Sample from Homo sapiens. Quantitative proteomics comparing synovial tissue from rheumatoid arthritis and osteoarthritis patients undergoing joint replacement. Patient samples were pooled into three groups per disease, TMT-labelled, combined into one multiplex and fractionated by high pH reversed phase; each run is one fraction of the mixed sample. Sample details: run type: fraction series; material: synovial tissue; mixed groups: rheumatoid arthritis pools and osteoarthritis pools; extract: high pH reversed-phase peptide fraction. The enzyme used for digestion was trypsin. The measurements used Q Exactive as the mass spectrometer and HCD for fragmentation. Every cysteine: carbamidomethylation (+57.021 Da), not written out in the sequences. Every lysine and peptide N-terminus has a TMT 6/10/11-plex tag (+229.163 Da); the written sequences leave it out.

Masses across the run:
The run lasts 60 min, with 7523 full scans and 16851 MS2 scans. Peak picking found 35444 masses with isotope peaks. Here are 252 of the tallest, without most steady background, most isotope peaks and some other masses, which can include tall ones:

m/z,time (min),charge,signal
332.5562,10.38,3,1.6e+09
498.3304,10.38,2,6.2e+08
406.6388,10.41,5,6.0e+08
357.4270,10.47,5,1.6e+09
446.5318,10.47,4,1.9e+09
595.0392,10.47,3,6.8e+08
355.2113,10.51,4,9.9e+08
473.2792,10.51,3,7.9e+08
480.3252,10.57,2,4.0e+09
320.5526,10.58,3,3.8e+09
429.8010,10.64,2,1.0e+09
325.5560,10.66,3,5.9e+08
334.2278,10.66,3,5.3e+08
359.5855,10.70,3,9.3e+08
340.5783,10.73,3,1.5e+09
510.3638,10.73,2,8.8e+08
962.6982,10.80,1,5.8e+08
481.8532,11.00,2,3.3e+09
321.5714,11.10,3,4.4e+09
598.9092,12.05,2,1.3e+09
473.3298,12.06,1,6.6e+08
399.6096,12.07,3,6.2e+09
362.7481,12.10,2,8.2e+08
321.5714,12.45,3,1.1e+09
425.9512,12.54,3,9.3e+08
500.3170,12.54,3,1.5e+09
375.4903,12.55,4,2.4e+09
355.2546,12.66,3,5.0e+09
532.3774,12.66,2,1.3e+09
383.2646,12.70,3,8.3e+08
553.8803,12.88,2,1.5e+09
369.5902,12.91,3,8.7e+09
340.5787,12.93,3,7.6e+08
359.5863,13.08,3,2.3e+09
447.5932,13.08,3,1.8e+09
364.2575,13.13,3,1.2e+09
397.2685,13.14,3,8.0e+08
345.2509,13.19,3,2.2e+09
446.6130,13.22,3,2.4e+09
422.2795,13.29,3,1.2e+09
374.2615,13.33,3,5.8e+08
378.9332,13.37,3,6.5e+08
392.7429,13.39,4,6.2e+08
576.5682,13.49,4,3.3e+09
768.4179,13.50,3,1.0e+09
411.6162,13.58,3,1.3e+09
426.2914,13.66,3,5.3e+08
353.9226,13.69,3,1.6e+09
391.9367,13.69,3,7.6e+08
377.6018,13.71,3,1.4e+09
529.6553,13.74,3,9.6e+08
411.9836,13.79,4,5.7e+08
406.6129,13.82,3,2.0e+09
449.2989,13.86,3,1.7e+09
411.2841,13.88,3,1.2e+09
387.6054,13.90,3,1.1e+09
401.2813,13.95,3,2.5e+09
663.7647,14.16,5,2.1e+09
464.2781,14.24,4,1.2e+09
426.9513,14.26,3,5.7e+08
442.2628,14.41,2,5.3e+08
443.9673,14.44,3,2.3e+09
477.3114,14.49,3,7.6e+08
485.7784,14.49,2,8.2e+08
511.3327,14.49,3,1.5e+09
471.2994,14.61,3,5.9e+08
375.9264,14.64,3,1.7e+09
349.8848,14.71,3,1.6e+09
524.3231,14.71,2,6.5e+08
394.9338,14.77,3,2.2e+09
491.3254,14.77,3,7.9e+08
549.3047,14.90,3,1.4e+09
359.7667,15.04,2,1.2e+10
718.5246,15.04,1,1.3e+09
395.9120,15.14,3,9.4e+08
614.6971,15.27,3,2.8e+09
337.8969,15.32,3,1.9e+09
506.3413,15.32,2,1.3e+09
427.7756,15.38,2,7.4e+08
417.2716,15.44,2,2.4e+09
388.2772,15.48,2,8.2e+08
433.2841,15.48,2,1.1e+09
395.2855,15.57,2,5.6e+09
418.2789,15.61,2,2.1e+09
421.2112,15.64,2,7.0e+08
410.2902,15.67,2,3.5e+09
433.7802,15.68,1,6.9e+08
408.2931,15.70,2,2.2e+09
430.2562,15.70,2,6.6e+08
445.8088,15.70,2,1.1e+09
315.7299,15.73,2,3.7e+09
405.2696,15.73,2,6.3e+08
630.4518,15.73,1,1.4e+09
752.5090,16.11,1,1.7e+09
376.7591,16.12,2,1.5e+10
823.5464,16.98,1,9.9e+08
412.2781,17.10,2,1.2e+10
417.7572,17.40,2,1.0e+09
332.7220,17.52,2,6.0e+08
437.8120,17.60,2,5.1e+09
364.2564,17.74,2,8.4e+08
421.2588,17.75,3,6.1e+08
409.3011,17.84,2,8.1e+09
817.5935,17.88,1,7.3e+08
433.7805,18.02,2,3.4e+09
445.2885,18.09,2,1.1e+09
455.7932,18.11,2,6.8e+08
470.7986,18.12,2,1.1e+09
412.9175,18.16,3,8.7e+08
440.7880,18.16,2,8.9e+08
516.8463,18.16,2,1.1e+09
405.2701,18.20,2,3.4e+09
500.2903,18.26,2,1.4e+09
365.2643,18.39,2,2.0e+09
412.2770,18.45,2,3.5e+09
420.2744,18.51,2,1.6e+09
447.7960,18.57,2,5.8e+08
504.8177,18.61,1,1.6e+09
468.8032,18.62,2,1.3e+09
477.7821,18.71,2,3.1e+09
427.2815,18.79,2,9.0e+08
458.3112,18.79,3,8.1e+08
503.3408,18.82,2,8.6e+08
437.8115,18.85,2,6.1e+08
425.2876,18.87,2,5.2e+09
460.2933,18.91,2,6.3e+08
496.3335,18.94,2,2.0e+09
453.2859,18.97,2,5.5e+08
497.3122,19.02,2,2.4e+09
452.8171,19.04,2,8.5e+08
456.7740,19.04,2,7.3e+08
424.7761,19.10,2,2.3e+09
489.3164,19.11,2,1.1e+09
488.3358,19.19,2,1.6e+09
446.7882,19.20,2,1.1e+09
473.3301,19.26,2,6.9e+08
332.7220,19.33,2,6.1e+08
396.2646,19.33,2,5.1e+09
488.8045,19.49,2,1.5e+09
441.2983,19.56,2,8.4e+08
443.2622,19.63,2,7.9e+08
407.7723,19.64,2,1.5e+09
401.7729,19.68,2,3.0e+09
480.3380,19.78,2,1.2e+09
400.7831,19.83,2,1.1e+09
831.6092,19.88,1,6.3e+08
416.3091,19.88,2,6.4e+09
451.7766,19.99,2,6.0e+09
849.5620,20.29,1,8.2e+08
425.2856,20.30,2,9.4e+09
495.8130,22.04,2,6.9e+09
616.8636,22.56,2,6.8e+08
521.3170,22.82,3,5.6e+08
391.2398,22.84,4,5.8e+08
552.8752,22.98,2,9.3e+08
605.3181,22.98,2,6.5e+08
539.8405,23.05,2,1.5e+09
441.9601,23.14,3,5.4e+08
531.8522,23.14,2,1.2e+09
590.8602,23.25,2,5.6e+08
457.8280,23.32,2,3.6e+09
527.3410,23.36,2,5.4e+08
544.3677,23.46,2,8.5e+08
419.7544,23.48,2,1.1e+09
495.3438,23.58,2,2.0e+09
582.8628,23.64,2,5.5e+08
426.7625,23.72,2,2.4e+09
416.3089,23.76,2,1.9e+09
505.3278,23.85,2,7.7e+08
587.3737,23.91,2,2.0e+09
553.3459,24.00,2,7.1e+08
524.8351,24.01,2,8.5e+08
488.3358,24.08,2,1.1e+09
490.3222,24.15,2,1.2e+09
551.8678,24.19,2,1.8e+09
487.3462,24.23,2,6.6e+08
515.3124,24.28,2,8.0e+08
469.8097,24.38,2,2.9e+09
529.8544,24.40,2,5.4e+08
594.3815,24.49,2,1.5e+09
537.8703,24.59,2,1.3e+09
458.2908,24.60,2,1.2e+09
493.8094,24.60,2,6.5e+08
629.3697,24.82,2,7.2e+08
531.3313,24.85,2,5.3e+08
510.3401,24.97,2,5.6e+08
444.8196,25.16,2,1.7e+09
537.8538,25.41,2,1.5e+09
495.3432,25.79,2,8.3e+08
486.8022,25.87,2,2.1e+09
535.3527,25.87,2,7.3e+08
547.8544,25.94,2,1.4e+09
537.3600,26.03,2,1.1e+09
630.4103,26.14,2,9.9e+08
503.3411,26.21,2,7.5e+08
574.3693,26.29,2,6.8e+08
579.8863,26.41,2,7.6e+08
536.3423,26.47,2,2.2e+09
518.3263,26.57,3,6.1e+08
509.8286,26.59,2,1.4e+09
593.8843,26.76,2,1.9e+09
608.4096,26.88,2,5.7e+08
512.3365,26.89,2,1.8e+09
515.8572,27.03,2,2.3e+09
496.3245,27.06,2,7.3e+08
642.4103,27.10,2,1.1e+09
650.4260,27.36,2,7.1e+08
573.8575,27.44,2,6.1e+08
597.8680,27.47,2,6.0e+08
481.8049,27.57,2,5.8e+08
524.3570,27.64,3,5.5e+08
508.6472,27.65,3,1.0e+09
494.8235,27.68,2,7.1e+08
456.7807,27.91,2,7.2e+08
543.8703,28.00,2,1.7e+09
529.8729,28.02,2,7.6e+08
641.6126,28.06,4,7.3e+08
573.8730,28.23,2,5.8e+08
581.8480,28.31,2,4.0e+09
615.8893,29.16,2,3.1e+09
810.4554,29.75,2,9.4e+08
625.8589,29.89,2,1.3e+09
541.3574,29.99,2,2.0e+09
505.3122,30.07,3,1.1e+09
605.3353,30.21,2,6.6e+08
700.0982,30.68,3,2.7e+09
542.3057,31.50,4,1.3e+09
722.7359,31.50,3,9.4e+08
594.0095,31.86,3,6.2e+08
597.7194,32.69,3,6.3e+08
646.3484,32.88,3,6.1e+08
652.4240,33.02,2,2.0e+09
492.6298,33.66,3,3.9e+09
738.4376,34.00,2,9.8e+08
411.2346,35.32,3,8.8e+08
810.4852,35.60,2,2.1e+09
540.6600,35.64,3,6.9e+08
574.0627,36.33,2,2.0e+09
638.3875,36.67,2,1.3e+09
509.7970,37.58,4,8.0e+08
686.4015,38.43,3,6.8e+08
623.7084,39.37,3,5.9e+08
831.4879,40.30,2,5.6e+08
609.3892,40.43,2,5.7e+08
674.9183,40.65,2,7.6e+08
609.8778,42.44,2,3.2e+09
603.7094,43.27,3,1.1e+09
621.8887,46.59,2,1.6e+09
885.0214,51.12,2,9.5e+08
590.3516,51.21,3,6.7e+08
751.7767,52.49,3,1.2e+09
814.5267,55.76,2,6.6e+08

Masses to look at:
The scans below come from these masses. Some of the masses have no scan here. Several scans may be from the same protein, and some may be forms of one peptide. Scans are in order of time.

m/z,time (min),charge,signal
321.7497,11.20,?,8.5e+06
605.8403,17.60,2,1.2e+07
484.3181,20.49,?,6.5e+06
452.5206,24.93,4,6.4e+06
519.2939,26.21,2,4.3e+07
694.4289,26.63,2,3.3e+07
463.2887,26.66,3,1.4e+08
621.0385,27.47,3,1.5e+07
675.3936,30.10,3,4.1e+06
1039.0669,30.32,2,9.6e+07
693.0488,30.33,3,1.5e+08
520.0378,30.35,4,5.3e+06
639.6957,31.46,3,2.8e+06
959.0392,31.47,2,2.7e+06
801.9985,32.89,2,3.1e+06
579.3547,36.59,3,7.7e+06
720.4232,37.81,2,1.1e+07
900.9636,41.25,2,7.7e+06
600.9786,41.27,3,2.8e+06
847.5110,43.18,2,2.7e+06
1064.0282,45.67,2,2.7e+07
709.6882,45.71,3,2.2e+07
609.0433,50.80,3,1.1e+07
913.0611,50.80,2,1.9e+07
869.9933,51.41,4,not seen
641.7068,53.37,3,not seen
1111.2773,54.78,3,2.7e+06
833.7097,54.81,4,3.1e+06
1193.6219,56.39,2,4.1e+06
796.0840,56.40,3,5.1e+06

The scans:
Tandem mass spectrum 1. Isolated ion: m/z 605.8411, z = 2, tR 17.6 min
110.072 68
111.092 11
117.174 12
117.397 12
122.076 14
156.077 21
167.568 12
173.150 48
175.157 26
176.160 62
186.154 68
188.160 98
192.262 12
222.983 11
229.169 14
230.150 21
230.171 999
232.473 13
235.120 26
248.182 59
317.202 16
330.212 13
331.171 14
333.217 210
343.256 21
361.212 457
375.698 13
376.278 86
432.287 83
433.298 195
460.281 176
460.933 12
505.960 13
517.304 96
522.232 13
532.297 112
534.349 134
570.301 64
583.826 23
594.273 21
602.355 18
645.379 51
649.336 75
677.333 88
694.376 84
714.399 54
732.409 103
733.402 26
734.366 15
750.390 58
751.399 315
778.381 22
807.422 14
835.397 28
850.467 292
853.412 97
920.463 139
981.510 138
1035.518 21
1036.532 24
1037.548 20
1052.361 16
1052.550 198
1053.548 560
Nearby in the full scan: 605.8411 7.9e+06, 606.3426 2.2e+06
Assignment: MVGCTGK
Certainty: 0.99
Identified fragments:
  230.171 tag ion
  333.217 a1
  361.212 b1
  376.278 y1
  432.287 a2
  433.298 y2
  460.281 b2
  517.304 b3
  534.349 y3
  649.336 a4
  677.333 b4
  694.376 y4
  734.366 y5-NH3
  750.390 a5
  751.399 y5
  778.381 b5
  835.397 b6
  850.467 y6

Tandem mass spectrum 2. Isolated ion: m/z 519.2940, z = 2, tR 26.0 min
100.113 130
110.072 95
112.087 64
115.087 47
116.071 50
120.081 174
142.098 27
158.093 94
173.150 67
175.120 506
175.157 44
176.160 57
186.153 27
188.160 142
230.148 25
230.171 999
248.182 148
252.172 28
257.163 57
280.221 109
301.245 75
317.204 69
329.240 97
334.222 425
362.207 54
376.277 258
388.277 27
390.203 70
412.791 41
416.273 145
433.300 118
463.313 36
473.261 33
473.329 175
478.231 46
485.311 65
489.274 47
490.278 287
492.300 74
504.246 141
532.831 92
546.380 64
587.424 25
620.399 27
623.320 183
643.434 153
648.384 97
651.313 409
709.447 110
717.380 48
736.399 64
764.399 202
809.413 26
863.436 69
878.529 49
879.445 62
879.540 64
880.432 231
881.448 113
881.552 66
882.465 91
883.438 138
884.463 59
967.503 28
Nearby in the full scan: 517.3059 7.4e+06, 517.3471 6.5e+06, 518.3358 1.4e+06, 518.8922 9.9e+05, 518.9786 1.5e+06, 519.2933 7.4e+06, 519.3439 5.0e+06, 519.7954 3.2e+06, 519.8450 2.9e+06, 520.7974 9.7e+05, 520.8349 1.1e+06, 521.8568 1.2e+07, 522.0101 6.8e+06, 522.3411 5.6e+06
Assignment: CGGFLVR
Certainty: 0.90
Identified fragments:
  112.087 imm. R-NH3
  120.081 imm. F
  158.093 y1-NH3
  175.120 y1
  230.171 tag ion
  257.163 y2-NH3
  362.207 a1
  390.203 b1
  504.246 b3
  623.320 a4
  648.384 y6
  651.313 b4
  736.399 a5
  764.399 b5

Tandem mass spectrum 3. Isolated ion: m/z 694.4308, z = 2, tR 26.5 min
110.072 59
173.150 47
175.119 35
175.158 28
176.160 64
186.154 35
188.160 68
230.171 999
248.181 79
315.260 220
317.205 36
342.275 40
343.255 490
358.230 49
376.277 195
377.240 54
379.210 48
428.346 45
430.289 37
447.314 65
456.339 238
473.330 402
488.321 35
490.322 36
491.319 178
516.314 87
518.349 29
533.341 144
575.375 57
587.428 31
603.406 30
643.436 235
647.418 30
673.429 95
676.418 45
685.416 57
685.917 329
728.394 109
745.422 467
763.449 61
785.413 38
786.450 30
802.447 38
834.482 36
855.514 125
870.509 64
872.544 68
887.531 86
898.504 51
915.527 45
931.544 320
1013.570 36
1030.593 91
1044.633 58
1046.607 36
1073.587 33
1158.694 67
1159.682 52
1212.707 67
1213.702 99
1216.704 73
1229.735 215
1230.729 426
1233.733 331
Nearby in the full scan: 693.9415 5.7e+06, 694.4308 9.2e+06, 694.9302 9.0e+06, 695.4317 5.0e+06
Assignment: FRPDGLPK
Certainty: 0.99
Identified fragments:
  230.171 tag ion
  376.277 y1
  377.240 b1
  473.330 y2
  516.314 b2-NH3
  533.341 b2
  643.436 y4
  685.917 precursor-NH3++
  728.394 b4-NH3
  745.422 b4
  785.413 b5-NH3
  802.447 b5
  855.514 y6
  887.531 a6
  898.504 b6-NH3
  915.527 b6

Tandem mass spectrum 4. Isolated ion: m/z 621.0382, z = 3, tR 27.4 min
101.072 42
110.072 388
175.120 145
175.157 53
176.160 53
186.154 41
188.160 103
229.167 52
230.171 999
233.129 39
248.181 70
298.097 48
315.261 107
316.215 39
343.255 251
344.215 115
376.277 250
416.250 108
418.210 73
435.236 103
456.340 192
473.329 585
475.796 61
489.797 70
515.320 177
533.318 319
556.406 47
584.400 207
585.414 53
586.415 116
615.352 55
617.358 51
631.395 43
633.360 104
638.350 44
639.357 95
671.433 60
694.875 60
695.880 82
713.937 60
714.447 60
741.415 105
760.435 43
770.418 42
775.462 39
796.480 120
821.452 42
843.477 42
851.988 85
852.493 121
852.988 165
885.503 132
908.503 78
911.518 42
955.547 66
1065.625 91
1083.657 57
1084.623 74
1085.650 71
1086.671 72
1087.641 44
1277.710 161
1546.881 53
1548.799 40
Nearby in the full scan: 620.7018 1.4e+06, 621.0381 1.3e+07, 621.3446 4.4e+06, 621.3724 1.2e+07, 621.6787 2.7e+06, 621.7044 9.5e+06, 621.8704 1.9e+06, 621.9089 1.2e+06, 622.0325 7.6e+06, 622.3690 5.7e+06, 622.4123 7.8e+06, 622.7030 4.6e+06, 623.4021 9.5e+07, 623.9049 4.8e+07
Assignment: LIQPDSSVKPYR
Certainty: 0.99
Identified fragments:
  101.072 imm. Q
  175.120 y1
  230.171 tag ion
  315.261 a1
  343.255 b1
  418.210 y3-NH3
  435.236 y3
  456.340 b2
  489.797 y6++
  533.318 y7++
  556.406 a3
  584.400 b3
  631.395 int. SSVK
  639.357 y9++
  694.875 y10-NH3++
  713.937 b9++
  775.462 y4-NH3
  796.480 b5
  843.477 int. PDSSVK
  1065.625 y7
  1277.710 y9

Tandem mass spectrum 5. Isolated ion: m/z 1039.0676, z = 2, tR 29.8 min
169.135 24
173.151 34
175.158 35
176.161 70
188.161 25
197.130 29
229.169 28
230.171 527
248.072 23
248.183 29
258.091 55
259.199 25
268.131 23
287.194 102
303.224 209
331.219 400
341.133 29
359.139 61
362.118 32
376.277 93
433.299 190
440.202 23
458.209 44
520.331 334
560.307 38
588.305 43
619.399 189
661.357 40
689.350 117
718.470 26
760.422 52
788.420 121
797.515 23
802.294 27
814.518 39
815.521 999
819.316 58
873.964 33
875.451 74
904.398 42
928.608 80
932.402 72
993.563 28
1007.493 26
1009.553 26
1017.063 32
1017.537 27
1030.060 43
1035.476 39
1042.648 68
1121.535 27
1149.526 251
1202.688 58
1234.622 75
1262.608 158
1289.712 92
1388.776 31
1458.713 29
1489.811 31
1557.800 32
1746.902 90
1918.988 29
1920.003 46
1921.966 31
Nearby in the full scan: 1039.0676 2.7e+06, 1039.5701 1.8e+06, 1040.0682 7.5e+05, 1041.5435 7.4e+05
Assignment: TPCTVSCNIPVVSGK
Certainty: 0.99
Identified fragments:
  169.135 int. PV-CO
  197.130 int. PV
  230.171 tag ion
  248.072 int. SC
  258.091 int. PC
  303.224 a1
  331.219 b1
  359.139 int. PCT
  376.277 y1
  433.299 y2
  458.209 int. PCTV
  520.331 y3
  560.307 a3
  588.305 b3
  619.399 y4
  661.357 a4
  689.350 b4
  718.470 y5
  760.422 a5
  788.420 b5
  797.515 y6-H2O
  815.521 y6
  873.964 y14++
  875.451 b6
  928.608 y7
  1007.493 a7
  1030.060 precursor-H2O++
  1035.476 b7
  1042.648 y8
  1121.535 a8
  1149.526 b8
  1202.688 y9
  1234.622 a9
  1262.608 b9
  1289.712 y10
  1388.776 y11
  1557.800 b12
  1746.902 y14

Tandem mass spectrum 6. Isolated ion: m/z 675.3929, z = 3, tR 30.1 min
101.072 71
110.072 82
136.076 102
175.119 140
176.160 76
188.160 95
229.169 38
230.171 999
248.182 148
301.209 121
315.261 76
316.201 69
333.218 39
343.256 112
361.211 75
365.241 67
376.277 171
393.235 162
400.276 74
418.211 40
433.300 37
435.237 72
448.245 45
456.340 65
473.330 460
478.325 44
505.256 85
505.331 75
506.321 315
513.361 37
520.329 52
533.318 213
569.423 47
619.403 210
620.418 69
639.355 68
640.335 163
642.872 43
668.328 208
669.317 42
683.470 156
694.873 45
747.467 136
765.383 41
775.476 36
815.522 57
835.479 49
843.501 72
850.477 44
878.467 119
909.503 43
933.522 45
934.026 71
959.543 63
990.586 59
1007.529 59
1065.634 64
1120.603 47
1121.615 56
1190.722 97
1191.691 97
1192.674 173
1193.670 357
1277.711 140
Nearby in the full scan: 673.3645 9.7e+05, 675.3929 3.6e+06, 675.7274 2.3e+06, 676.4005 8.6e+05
Against scan 4, this peptide measures about 163.06 Da heavier. Recurring here: scan 4's y1, y3, y7, y7++, y9 and y9++. Moved by the same mass: that scan's b1 to 506.321 (b2 here), b2 to 619.403 (b3 here), b3 to 747.467 (b4 here), b5 to 959.543 (b6 here).
Assignment: YLIQPDSSVKPYR
Certainty: 0.99
Identified fragments:
  101.072 imm. Q
  136.076 imm. Y
  175.119 y1
  230.171 tag ion
  365.241 a1
  393.235 b1
  418.211 y3-NH3
  435.237 y3
  478.325 a2
  506.321 b2
  533.318 y7++
  619.403 b3
  639.355 y9++
  694.873 y10-NH3++
  747.467 b4
  775.476 y4-NH3
  835.479 b11-NH3++
  959.543 b6
  1065.634 y7
  1277.711 y9

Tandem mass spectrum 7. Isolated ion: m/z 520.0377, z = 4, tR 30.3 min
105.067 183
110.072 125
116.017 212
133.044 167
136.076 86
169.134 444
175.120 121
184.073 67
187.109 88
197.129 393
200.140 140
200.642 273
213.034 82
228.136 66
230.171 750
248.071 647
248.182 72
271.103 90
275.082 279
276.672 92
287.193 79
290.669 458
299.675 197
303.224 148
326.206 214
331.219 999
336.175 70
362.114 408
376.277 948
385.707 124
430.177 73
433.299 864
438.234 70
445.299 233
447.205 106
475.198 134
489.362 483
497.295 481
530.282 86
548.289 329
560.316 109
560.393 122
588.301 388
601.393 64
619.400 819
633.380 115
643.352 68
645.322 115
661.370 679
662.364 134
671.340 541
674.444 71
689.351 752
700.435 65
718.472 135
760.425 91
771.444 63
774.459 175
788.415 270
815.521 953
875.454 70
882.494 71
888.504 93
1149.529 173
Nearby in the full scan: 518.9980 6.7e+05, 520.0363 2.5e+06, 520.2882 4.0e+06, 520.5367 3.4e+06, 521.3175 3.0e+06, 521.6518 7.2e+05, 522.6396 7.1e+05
Same neutral mass as scan 5, at another charge and at about the same time. The peaks in common include scan 5's b5, b6, b8, y1, y2, y4, y5 and y6.
Assignment: TPCTVSCNIPVVSGK
Certainty: 0.99
Identified fragments:
  133.044 imm. C(cam)
  169.134 int. PV-CO
  187.109 int. VS
  197.129 int. PV
  200.140 int. NI-CO
  228.136 int. NI
  230.171 tag ion
  248.071 int. SC
  275.082 int. CN
  303.224 a1
  331.219 b1
  362.114 int. SCN
  376.277 y1
  433.299 y2
  475.198 int. SCNI
  588.301 b3
  601.393 y4-H2O
  619.400 y4
  671.340 b4-H2O
  689.351 b4
  718.472 y5
  760.425 a5
  788.415 b5
  815.521 y6
  875.454 b6
  1149.529 b8

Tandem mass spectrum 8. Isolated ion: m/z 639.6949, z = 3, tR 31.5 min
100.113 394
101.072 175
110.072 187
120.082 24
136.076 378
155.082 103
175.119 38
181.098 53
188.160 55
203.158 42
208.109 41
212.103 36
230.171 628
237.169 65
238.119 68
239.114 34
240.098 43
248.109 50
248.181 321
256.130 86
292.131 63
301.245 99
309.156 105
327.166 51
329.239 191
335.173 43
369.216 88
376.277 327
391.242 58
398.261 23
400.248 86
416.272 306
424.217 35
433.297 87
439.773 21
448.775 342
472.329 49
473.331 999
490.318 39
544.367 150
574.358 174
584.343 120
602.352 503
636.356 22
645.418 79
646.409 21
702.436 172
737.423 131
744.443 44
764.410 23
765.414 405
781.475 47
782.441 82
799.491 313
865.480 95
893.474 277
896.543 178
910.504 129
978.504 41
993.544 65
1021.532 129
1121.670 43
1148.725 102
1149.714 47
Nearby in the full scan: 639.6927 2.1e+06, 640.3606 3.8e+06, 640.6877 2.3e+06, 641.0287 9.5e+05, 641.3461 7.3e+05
Assignment: VSWYQQPPGTAPK
Certainty: 0.99
Identified fragments:
  101.072 imm. Q
  136.076 imm. Y
  155.082 int. PG
  230.171 tag ion
  237.169 y2++
  238.119 int. PGT-H2O
  256.130 int. PGT
  292.131 int. YQ
  301.245 a1
  327.166 int. PGTA
  329.239 b1
  376.277 y1
  391.242 y6-H2O++
  398.261 b2-H2O
  400.248 y6++
  416.272 b2
  424.217 int. PPGTA
  439.773 y7-H2O++
  448.775 y7++
  473.331 y2
  544.367 y3
  574.358 a3
  584.343 b3-H2O
  602.352 b3
  645.418 y4
  702.436 y5
  737.423 a4
  765.414 b4
  781.475 y6-H2O
  799.491 y6
  865.480 a5
  893.474 b5
  896.543 y7
  993.544 a6
  1021.532 b6

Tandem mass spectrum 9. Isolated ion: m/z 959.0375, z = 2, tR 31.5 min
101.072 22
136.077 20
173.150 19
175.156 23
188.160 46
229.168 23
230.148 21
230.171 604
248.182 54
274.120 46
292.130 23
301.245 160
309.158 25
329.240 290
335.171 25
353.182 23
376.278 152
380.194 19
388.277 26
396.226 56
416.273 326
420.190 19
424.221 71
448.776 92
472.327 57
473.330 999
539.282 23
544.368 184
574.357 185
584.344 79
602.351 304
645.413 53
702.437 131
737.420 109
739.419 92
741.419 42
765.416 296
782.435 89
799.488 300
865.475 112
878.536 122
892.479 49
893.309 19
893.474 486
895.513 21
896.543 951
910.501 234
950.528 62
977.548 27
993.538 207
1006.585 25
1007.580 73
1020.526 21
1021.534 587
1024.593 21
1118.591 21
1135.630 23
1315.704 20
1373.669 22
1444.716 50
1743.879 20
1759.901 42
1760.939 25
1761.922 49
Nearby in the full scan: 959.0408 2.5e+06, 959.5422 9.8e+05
Same neutral mass as scan 8, in a different charge state and at about the same time. Shared peaks include that scan's y1, y2, y3, y4, y5, y6, y7 and y7++.
Assignment: VSWYQQPPGTAPK
Certainty: 0.99
Identified fragments:
  101.072 imm. Q
  136.077 imm. Y
  230.171 tag ion
  274.120 int. SW
  292.130 int. YQ
  301.245 a1
  329.240 b1
  353.182 int. PPGT
  376.278 y1
  380.194 int. QPPG
  388.277 a2
  416.273 b2
  420.190 int. YQQ
  424.221 int. PPGTA
  448.776 y7++
  473.330 y2
  544.368 y3
  574.357 a3
  584.344 b3-H2O
  602.351 b3
  645.413 y4
  702.437 y5
  737.420 a4
  765.416 b4
  799.488 y6
  865.475 a5
  878.536 y7-H2O
  893.474 b5
  896.543 y7
  950.528 precursor-NH3++
  993.538 a6
  1006.585 y8-H2O
  1007.580 y8-NH3
  1021.534 b6
  1024.593 y8
  1118.591 b7
  1135.630 y9-NH3

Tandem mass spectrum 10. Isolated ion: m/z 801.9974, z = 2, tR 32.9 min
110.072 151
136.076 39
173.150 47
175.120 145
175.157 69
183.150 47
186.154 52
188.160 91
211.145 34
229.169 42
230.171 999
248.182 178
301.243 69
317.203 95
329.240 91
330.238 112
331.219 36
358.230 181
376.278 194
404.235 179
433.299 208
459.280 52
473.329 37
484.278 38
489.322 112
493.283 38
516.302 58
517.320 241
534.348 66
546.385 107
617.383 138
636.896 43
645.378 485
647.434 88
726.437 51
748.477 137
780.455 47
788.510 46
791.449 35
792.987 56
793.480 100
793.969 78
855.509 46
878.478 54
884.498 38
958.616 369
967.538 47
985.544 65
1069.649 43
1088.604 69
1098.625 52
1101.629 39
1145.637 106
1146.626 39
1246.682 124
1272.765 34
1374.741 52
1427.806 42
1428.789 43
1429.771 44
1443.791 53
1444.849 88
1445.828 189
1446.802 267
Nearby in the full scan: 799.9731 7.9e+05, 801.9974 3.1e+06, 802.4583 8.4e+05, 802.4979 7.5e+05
Assignment: SSLQPITTLGK
Certainty: 0.99
Identified fragments:
  230.171 tag ion
  317.203 b1
  376.278 y1
  404.235 b2
  433.299 y2
  489.322 a3
  517.320 b3
  546.385 y3
  617.383 a4
  645.378 b4
  647.434 y4
  748.477 y5
  792.987 precursor-H2O++
  793.480 precursor-NH3++
  855.509 b6
  958.616 y7
  1069.649 y8-NH3

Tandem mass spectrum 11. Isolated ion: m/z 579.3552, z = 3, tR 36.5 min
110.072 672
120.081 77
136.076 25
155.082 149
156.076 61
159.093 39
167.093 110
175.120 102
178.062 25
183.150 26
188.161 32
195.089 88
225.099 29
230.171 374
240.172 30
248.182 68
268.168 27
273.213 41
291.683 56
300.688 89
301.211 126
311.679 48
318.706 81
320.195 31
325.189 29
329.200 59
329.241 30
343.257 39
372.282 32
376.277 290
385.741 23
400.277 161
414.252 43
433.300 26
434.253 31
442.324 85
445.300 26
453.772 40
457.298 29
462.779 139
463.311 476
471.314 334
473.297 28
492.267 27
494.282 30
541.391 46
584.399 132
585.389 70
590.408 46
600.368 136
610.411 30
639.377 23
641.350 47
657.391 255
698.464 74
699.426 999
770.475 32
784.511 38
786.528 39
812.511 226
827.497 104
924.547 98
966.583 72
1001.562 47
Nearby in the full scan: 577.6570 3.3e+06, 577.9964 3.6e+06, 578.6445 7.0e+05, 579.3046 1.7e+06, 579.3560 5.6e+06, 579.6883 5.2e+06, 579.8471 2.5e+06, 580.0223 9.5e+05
Assignment: AVAIDLPGLGHSK
Certainty: 0.99
Identified fragments:
  110.072 imm. H
  155.082 int. PG
  167.093 int. GH-CO
  195.089 int. GH
  225.099 int. HS
  230.171 tag ion
  268.168 int. LPG
  273.213 a1
  291.683 y3-H2O++
  300.688 y3++
  301.211 b1
  320.195 y4-H2O++
  325.189 int. PGLG
  329.200 y4++
  372.282 a2
  376.277 y1
  385.741 y5++
  400.277 b2
  414.252 y6++
  445.300 y2-H2O
  453.772 y7-H2O++
  462.779 y7++
  463.311 y2
  471.314 b3
  584.399 b4
  600.368 y3
  639.377 y4-H2O
  657.391 y4
  699.426 b5
  770.475 y5
  784.511 a6
  812.511 b6
  827.497 y6
  924.547 y7
  966.583 b8

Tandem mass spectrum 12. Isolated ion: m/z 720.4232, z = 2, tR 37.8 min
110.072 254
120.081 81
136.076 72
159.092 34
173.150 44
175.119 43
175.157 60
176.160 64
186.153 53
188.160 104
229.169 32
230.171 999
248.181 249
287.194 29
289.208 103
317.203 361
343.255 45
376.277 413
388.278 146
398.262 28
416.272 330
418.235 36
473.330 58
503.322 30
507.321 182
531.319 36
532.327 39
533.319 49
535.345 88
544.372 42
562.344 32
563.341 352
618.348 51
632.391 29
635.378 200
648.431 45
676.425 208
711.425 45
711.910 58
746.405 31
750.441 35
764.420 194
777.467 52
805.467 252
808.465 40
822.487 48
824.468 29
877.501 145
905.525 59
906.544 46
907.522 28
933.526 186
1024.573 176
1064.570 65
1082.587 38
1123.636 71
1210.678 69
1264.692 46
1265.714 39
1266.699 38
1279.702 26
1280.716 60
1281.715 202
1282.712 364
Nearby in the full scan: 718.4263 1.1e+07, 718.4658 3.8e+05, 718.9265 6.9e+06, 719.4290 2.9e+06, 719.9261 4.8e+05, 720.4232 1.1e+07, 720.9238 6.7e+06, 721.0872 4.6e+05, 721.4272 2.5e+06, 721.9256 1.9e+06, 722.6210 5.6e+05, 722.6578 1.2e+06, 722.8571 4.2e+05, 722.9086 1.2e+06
Assignment: SVFLEQMK
Certainty: 0.99
Identified fragments:
  120.081 imm. F
  230.171 tag ion
  289.208 a1
  317.203 b1
  376.277 y1
  388.278 a2
  398.262 b2-H2O
  416.272 b2
  507.321 y2
  535.345 a3
  563.341 b3
  618.348 y3-NH3
  635.378 y3
  648.431 a4
  676.425 b4
  711.910 precursor-NH3++
  746.405 y4-H2O
  764.420 y4
  805.467 b5
  877.501 y5
  933.526 b6
  1024.573 y6
  1064.570 b7
  1123.636 y7

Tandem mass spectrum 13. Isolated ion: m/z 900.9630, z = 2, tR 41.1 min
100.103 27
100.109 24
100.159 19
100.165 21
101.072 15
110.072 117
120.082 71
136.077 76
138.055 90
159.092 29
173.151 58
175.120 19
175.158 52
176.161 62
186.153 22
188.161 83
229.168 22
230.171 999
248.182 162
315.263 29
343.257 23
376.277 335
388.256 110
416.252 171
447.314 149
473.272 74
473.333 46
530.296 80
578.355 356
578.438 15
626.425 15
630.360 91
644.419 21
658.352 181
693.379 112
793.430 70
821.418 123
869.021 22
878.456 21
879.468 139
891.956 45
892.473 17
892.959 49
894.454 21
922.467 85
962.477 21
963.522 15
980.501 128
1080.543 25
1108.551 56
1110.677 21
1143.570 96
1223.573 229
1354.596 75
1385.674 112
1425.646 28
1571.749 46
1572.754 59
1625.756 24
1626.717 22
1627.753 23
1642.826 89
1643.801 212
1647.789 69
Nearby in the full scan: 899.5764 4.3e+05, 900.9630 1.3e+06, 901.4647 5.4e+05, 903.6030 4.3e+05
Assignment: WGGQYTWDMAK
Certainty: 0.99
Identified fragments:
  101.072 imm. Q
  136.077 imm. Y
  159.092 imm. W
  230.171 tag ion
  376.277 y1
  388.256 a1
  416.252 b1
  447.314 y2
  473.272 b2
  530.296 b3
  578.355 y3
  630.360 a4
  658.352 b4
  693.379 y4
  821.418 b5
  879.468 y5
  891.956 precursor-H2O++
  922.467 b6
  980.501 y6
  1080.543 a7
  1108.551 b7
  1143.570 y7
  1223.573 b8
  1354.596 b9
  1385.674 y10
  1425.646 b10

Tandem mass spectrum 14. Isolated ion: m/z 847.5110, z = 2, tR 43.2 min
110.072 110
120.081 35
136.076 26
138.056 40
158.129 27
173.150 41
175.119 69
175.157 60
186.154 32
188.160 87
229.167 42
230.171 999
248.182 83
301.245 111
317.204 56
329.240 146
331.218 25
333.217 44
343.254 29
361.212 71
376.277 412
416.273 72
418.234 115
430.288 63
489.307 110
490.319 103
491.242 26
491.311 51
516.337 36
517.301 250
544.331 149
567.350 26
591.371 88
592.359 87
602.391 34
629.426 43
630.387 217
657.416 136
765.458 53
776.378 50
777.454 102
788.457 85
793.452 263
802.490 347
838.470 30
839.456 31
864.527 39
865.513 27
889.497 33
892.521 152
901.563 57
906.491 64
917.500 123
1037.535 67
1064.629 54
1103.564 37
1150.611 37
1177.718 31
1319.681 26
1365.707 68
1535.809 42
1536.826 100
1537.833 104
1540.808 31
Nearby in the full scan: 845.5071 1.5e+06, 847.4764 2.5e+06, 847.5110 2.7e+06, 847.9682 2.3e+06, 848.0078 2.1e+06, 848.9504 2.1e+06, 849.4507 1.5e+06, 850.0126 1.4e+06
Assignment: MGVIYVPLTDK
Certainty: 0.90
Identified fragments:
  136.076 imm. Y
  230.171 tag ion
  333.217 a1
  361.212 b1
  376.277 y1
  418.234 b2
  489.307 a3
  517.301 b3
  592.359 y3
  602.391 a4
  630.387 b4
  765.458 a5
  793.452 b5
  802.490 y5
  864.527 a6
  892.521 b6
  901.563 y6
  1064.629 y7
  1177.718 y8

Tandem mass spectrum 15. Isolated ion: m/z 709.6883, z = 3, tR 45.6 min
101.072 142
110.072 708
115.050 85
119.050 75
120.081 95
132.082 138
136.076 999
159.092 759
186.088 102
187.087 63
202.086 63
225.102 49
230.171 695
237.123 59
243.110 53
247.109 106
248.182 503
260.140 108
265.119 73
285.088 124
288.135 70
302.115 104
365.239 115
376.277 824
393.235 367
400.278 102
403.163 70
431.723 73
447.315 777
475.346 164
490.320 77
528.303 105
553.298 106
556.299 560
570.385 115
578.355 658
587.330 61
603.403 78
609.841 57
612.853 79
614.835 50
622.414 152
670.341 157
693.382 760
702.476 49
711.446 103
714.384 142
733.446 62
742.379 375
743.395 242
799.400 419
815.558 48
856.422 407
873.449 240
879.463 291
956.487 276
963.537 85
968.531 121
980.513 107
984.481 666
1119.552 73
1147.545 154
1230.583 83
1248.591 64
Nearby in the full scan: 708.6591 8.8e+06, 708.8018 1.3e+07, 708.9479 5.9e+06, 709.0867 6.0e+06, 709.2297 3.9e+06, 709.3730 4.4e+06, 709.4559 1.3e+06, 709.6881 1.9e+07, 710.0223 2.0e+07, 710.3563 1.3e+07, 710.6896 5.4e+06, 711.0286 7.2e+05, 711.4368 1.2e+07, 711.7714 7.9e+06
Relative to scan 13, this peptide measures about 326.13 Da heavier. The peaks in common include scan 13's y1, y2, y3, y4, y5 and y6. Shifted by that mass: that scan's b1 to 742.379 (b3 here), b2 to 799.400 (b4 here), b3 to 856.422 (b5 here), b4 to 984.481 (b6 here), b5 to 1147.545 (b7 here).
Assignment: YYWGGQYTWDMAK
Certainty: 0.99
Identified fragments:
  101.072 imm. Q
  115.050 int. GG
  136.076 imm. Y
  159.092 imm. W
  186.088 int. GQ
  230.171 tag ion
  237.123 int. YT-CO
  243.110 int. GGQ
  247.109 int. YT-H2O
  260.140 int. TW-CO
  265.119 int. YT
  288.135 int. TW
  302.115 int. WD
  365.239 a1
  376.277 y1
  393.235 b1
  403.163 int. TWD
  431.723 y5-NH3++
  447.315 y2
  528.303 a2
  556.299 b2
  578.355 y3
  693.382 y4
  714.384 a3
  742.379 b3
  799.400 b4
  856.422 b5
  879.463 y5
  956.487 a6
  980.513 y6
  984.481 b6
  1119.552 a7
  1147.545 b7
  1230.583 b8-H2O
  1248.591 b8

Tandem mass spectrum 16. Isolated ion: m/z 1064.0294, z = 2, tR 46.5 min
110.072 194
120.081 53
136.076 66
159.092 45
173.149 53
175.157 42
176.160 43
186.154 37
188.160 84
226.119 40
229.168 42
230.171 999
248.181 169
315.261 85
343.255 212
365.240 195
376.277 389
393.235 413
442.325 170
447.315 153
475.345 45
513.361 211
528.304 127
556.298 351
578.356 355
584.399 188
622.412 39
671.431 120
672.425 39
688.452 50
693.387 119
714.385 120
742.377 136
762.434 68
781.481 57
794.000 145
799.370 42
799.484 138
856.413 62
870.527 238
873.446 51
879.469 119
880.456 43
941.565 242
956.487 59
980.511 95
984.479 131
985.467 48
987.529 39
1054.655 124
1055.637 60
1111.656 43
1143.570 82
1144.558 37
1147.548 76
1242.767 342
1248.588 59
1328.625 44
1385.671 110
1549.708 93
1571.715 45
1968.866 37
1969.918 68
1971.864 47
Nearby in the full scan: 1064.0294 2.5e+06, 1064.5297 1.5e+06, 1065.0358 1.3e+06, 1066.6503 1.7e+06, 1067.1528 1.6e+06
Same neutral mass as scan 15, at another charge. The peaks in common include scan 15's b7, b8, y1, y2, y3, y4, y5 and y6.
Assignment: YYWGGQYTWDMAK
Certainty: 0.99
Identified fragments:
  136.076 imm. Y
  159.092 imm. W
  230.171 tag ion
  365.240 a1
  376.277 y1
  393.235 b1
  447.315 y2
  528.304 a2
  556.298 b2
  578.356 y3
  693.387 y4
  714.385 a3
  742.377 b3
  856.413 b5
  879.469 y5
  956.487 a6
  980.511 y6
  984.479 b6
  1143.570 y7
  1147.548 b7
  1248.588 b8
  1385.671 y10
  1549.708 b10

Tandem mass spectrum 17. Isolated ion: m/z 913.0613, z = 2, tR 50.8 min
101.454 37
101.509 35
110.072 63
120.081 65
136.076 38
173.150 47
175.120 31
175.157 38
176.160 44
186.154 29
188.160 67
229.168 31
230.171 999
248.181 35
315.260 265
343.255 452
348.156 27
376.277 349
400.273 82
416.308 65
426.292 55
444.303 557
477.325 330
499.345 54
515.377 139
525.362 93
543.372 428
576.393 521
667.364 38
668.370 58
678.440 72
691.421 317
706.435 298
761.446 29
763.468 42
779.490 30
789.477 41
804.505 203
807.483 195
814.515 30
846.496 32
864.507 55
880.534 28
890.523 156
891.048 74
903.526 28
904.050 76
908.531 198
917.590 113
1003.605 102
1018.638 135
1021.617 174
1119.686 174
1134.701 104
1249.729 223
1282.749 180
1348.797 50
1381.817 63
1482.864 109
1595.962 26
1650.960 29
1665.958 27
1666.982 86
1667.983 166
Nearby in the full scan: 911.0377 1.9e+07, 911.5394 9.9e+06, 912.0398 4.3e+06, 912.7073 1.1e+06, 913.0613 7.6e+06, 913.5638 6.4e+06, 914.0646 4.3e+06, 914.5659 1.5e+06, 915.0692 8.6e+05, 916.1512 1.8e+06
Assignment: LTVYTTLIDVTK
Certainty: 0.99
Identified fragments:
  136.076 imm. Y
  230.171 tag ion
  315.260 a1
  343.255 b1
  376.277 y1
  416.308 a2
  426.292 b2-H2O
  444.303 b2
  477.325 y2
  515.377 a3
  525.362 b3-H2O
  543.372 b3
  576.393 y3
  678.440 a4
  691.421 y4
  706.435 b4
  779.490 a5
  789.477 b5-H2O
  804.505 y5
  807.483 b5
  880.534 a6
  890.523 b6-H2O
  904.050 precursor-H2O++
  908.531 b6
  917.590 y6
  1003.605 b7-H2O
  1018.638 y7
  1021.617 b7
  1119.686 y8
  1134.701 b8
  1249.729 b9
  1282.749 y9
  1348.797 b10
  1381.817 y10
  1482.864 y11

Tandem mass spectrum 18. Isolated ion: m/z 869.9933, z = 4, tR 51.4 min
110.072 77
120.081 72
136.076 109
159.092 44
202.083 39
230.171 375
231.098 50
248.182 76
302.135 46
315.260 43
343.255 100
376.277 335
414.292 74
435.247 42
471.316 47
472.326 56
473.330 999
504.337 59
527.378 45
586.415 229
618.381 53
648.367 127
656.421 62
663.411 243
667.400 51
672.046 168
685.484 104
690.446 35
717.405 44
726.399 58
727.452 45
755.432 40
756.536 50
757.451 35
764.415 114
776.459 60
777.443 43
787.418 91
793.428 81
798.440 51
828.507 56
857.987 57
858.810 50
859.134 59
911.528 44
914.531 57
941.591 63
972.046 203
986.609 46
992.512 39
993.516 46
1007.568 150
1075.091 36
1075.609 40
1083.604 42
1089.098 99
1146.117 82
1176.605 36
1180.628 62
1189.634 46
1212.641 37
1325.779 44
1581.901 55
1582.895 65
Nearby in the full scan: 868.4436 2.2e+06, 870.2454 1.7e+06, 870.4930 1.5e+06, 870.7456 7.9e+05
Assignment: IQFHNVKPEYLDAYNSLTEAVLPK
Certainty: 0.99
Identified fragments:
  110.072 imm. H
  120.081 imm. F
  136.076 imm. Y
  202.083 int. NS
  230.171 tag ion
  231.098 int. TE
  302.135 int. TEA
  315.260 a1
  343.255 b1
  376.277 y1
  435.247 b5++
  471.316 b2
  473.330 y2
  586.415 y3
  618.381 b3
  648.367 b12+++
  663.411 b7++
  672.046 b13+++
  685.484 y4
  726.399 b14+++
  764.415 b15+++
  776.459 b9++
  793.428 b16+++
  857.987 b10++
  914.531 b11++
  972.046 b12++
  986.609 y7
  1007.568 b13++
  1089.098 b14++
  1146.117 b15++
  1180.628 b16-H2O++
  1189.634 b16++
Further peaks fit a co-eluting peptide: LALETALMYGAK/2 at m/z 870.01, with b2 414.292, y3 504.337, b3 527.378, b4 656.421, y4 667.400, y5 798.440, b6 828.507, y6 911.528, b7 941.591, y8 1083.604

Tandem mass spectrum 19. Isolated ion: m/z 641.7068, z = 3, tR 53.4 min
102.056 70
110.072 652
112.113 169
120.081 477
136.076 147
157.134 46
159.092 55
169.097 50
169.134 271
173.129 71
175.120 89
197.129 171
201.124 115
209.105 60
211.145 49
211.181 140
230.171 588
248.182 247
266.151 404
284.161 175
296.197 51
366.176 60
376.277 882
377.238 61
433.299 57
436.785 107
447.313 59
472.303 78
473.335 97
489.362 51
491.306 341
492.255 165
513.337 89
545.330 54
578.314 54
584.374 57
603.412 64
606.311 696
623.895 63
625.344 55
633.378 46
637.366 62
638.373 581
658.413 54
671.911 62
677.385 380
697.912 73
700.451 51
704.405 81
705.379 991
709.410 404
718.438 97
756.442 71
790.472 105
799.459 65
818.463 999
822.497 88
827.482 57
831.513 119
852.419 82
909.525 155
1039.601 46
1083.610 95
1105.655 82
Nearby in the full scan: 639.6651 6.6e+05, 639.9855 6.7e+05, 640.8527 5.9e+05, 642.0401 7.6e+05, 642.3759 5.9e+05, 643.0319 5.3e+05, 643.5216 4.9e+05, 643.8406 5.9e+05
Assignment: FDNVLPVSLAFDK
Certainty: 0.99
Identified fragments:
  120.081 imm. F
  169.134 int. PV-CO
  173.129 int. SL-CO
  197.129 int. PV
  201.124 int. SL
  211.145 int. LP
  230.171 tag ion
  266.151 int. PVS-H2O
  284.161 int. PVS
  376.277 y1
  377.238 b1
  491.306 y2
  578.314 a3
  606.311 b3
  638.373 y3
  677.385 a4
  705.379 b4
  709.410 y4
  790.472 a5
  818.463 b5
  822.497 y5
  909.525 y6
  1083.610 b8-H2O
  1105.655 y8

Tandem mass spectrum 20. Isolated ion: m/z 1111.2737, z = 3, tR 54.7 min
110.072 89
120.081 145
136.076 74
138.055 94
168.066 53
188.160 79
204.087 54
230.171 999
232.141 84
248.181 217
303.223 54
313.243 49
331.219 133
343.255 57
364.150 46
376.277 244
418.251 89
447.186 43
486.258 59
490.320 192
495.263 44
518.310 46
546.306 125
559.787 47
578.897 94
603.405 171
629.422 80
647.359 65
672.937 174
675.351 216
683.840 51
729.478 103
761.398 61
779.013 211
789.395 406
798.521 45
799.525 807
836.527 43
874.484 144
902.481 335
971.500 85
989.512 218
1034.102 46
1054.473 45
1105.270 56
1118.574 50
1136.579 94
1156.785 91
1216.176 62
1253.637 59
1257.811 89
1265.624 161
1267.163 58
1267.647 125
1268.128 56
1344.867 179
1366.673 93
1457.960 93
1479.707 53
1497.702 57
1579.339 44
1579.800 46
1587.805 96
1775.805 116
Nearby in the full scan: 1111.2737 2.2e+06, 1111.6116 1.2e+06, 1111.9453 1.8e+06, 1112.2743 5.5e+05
Assignment: TSQENISFETMYDVLSTKPVLNK
Certainty: 0.99
Identified fragments:
  120.081 imm. F
  136.076 imm. Y
  230.171 tag ion
  303.223 a1
  331.219 b1
  364.150 int. SFE
  376.277 y1
  418.251 b2
  490.320 y2
  518.310 a3
  546.306 b3
  578.897 y6++
  603.405 y3
  629.422 y7++
  647.359 a4
  672.937 y8++
  675.351 b4
  729.478 y9++
  761.398 a5
  779.013 y10++
  789.395 b5
  799.525 y5
  836.527 y11++
  874.484 a6
  902.481 b6
  971.500 b7-H2O
  989.512 b7
  1034.102 y14++
  1105.270 precursor-H2O+++
  1118.574 b8-H2O
  1136.579 b8
  1156.785 y6
  1265.624 b9
  1267.163 b18++
  1344.867 y8
  1366.673 b10
  1457.960 y9
  1479.707 b11-H2O
  1497.702 b11
  1775.805 b13

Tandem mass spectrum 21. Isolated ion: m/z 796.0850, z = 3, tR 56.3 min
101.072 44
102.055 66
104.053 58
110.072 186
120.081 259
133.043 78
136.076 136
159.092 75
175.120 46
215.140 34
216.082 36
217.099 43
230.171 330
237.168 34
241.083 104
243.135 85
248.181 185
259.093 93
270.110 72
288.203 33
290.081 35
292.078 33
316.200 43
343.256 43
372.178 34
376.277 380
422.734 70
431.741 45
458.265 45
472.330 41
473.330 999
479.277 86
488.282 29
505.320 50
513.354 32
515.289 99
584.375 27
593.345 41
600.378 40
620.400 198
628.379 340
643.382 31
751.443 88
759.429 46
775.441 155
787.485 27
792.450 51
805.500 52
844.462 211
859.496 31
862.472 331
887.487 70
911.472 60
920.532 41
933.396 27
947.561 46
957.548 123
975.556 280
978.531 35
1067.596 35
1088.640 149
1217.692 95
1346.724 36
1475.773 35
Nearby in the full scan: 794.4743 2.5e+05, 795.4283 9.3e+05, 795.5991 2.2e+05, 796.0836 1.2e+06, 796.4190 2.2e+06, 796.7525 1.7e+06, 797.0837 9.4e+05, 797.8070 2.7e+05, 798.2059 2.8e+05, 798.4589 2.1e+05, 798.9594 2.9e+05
Assignment: ILGDMQPGDYFDLVLFGTR
Certainty: 0.99
Identified fragments:
  101.072 imm. Q
  104.053 imm. M
  120.081 imm. F
  136.076 imm. Y
  175.120 y1
  230.171 tag ion
  343.256 b1
  513.354 b3
  593.345 y5
  628.379 b4
  759.429 b5
  787.485 y7-H2O
  805.500 y7
  859.496 a6
  887.487 b6
  920.532 y8
  1067.596 y9
Further peaks fit a co-eluting peptide: PMGIFSILEEECMFPK/3 at m/z 796.08, with y1 376.277, b2 458.265, y2 473.330, b3 515.289, y3 620.400, y4 751.443, b5 775.441, b6 862.472, y5 911.472, b7 975.556, b8 1088.640, b9 1217.692, b10 1346.724, b11 1475.773

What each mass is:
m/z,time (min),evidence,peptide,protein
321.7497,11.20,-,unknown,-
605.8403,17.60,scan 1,MVGCTGK,PCMT1
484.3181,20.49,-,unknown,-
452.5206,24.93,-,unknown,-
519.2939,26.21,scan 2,CGGFLVR,CTSG
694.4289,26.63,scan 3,FRPDGLPK,SAA4
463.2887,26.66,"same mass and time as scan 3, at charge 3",FRPDGLPK,SAA4
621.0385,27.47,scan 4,LIQPDSSVKPYR,FGB
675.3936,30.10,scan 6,YLIQPDSSVKPYR,FGB
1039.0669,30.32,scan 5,TPCTVSCNIPVVSGK,FGB
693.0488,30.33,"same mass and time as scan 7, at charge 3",TPCTVSCNIPVVSGK,FGB
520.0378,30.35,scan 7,TPCTVSCNIPVVSGK,FGB
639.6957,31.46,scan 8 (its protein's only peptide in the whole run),VSWYQQPPGTAPK,IGLV2-18 (rests on one peptide)
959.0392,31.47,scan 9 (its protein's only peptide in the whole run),VSWYQQPPGTAPK,IGLV2-18 (rests on one peptide)
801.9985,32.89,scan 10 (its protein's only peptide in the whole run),SSLQPITTLGK,PTK7 (rests on one peptide)
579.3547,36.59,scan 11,AVAIDLPGLGHSK,ABHD14B
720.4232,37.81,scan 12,SVFLEQMK,BZW1
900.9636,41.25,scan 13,WGGQYTWDMAK,FGB
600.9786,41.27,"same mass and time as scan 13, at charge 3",WGGQYTWDMAK,FGB
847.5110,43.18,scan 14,MGVIYVPLTDK,PCMT1
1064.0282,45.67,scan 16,YYWGGQYTWDMAK,FGB
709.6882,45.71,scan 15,YYWGGQYTWDMAK,FGB
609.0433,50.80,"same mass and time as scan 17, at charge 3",LTVYTTLIDVTK,ASAH1
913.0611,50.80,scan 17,LTVYTTLIDVTK,ASAH1
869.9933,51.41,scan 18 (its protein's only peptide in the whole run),IQFHNVKPEYLDAYNSLTEAVLPK,NIPSNAP1 (rests on one peptide)
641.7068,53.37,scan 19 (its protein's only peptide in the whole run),FDNVLPVSLAFDK,ATG7 (rests on one peptide)
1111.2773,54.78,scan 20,TSQENISFETMYDVLSTKPVLNK,ASAH1
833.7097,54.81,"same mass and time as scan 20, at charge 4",TSQENISFETMYDVLSTKPVLNK,ASAH1
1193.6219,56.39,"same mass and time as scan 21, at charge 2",ILGDMQPGDYFDLVLFGTR,ITIH1
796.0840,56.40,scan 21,ILGDMQPGDYFDLVLFGTR,ITIH1

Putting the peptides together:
- Scans 1 and 14: 2 peptides of Protein-L-isoaspartate(D-aspartate) O-methyltransferase (PCMT1, P22061). These scans cover residues 99-105 and 209-219 of its 227 residues.
- Scans 4, 5, 6, 7, 13, 15 and 16: 5 peptides of Fibrinogen beta chain (FGB, P02675). These scans cover residues 225-239, 255-267 and 446-458 of its 491 residues.
- Scans 17 and 20: 2 peptides of Acid ceramidase (ASAH1, Q13510). These scans cover residues 344-378 of its 395 residues.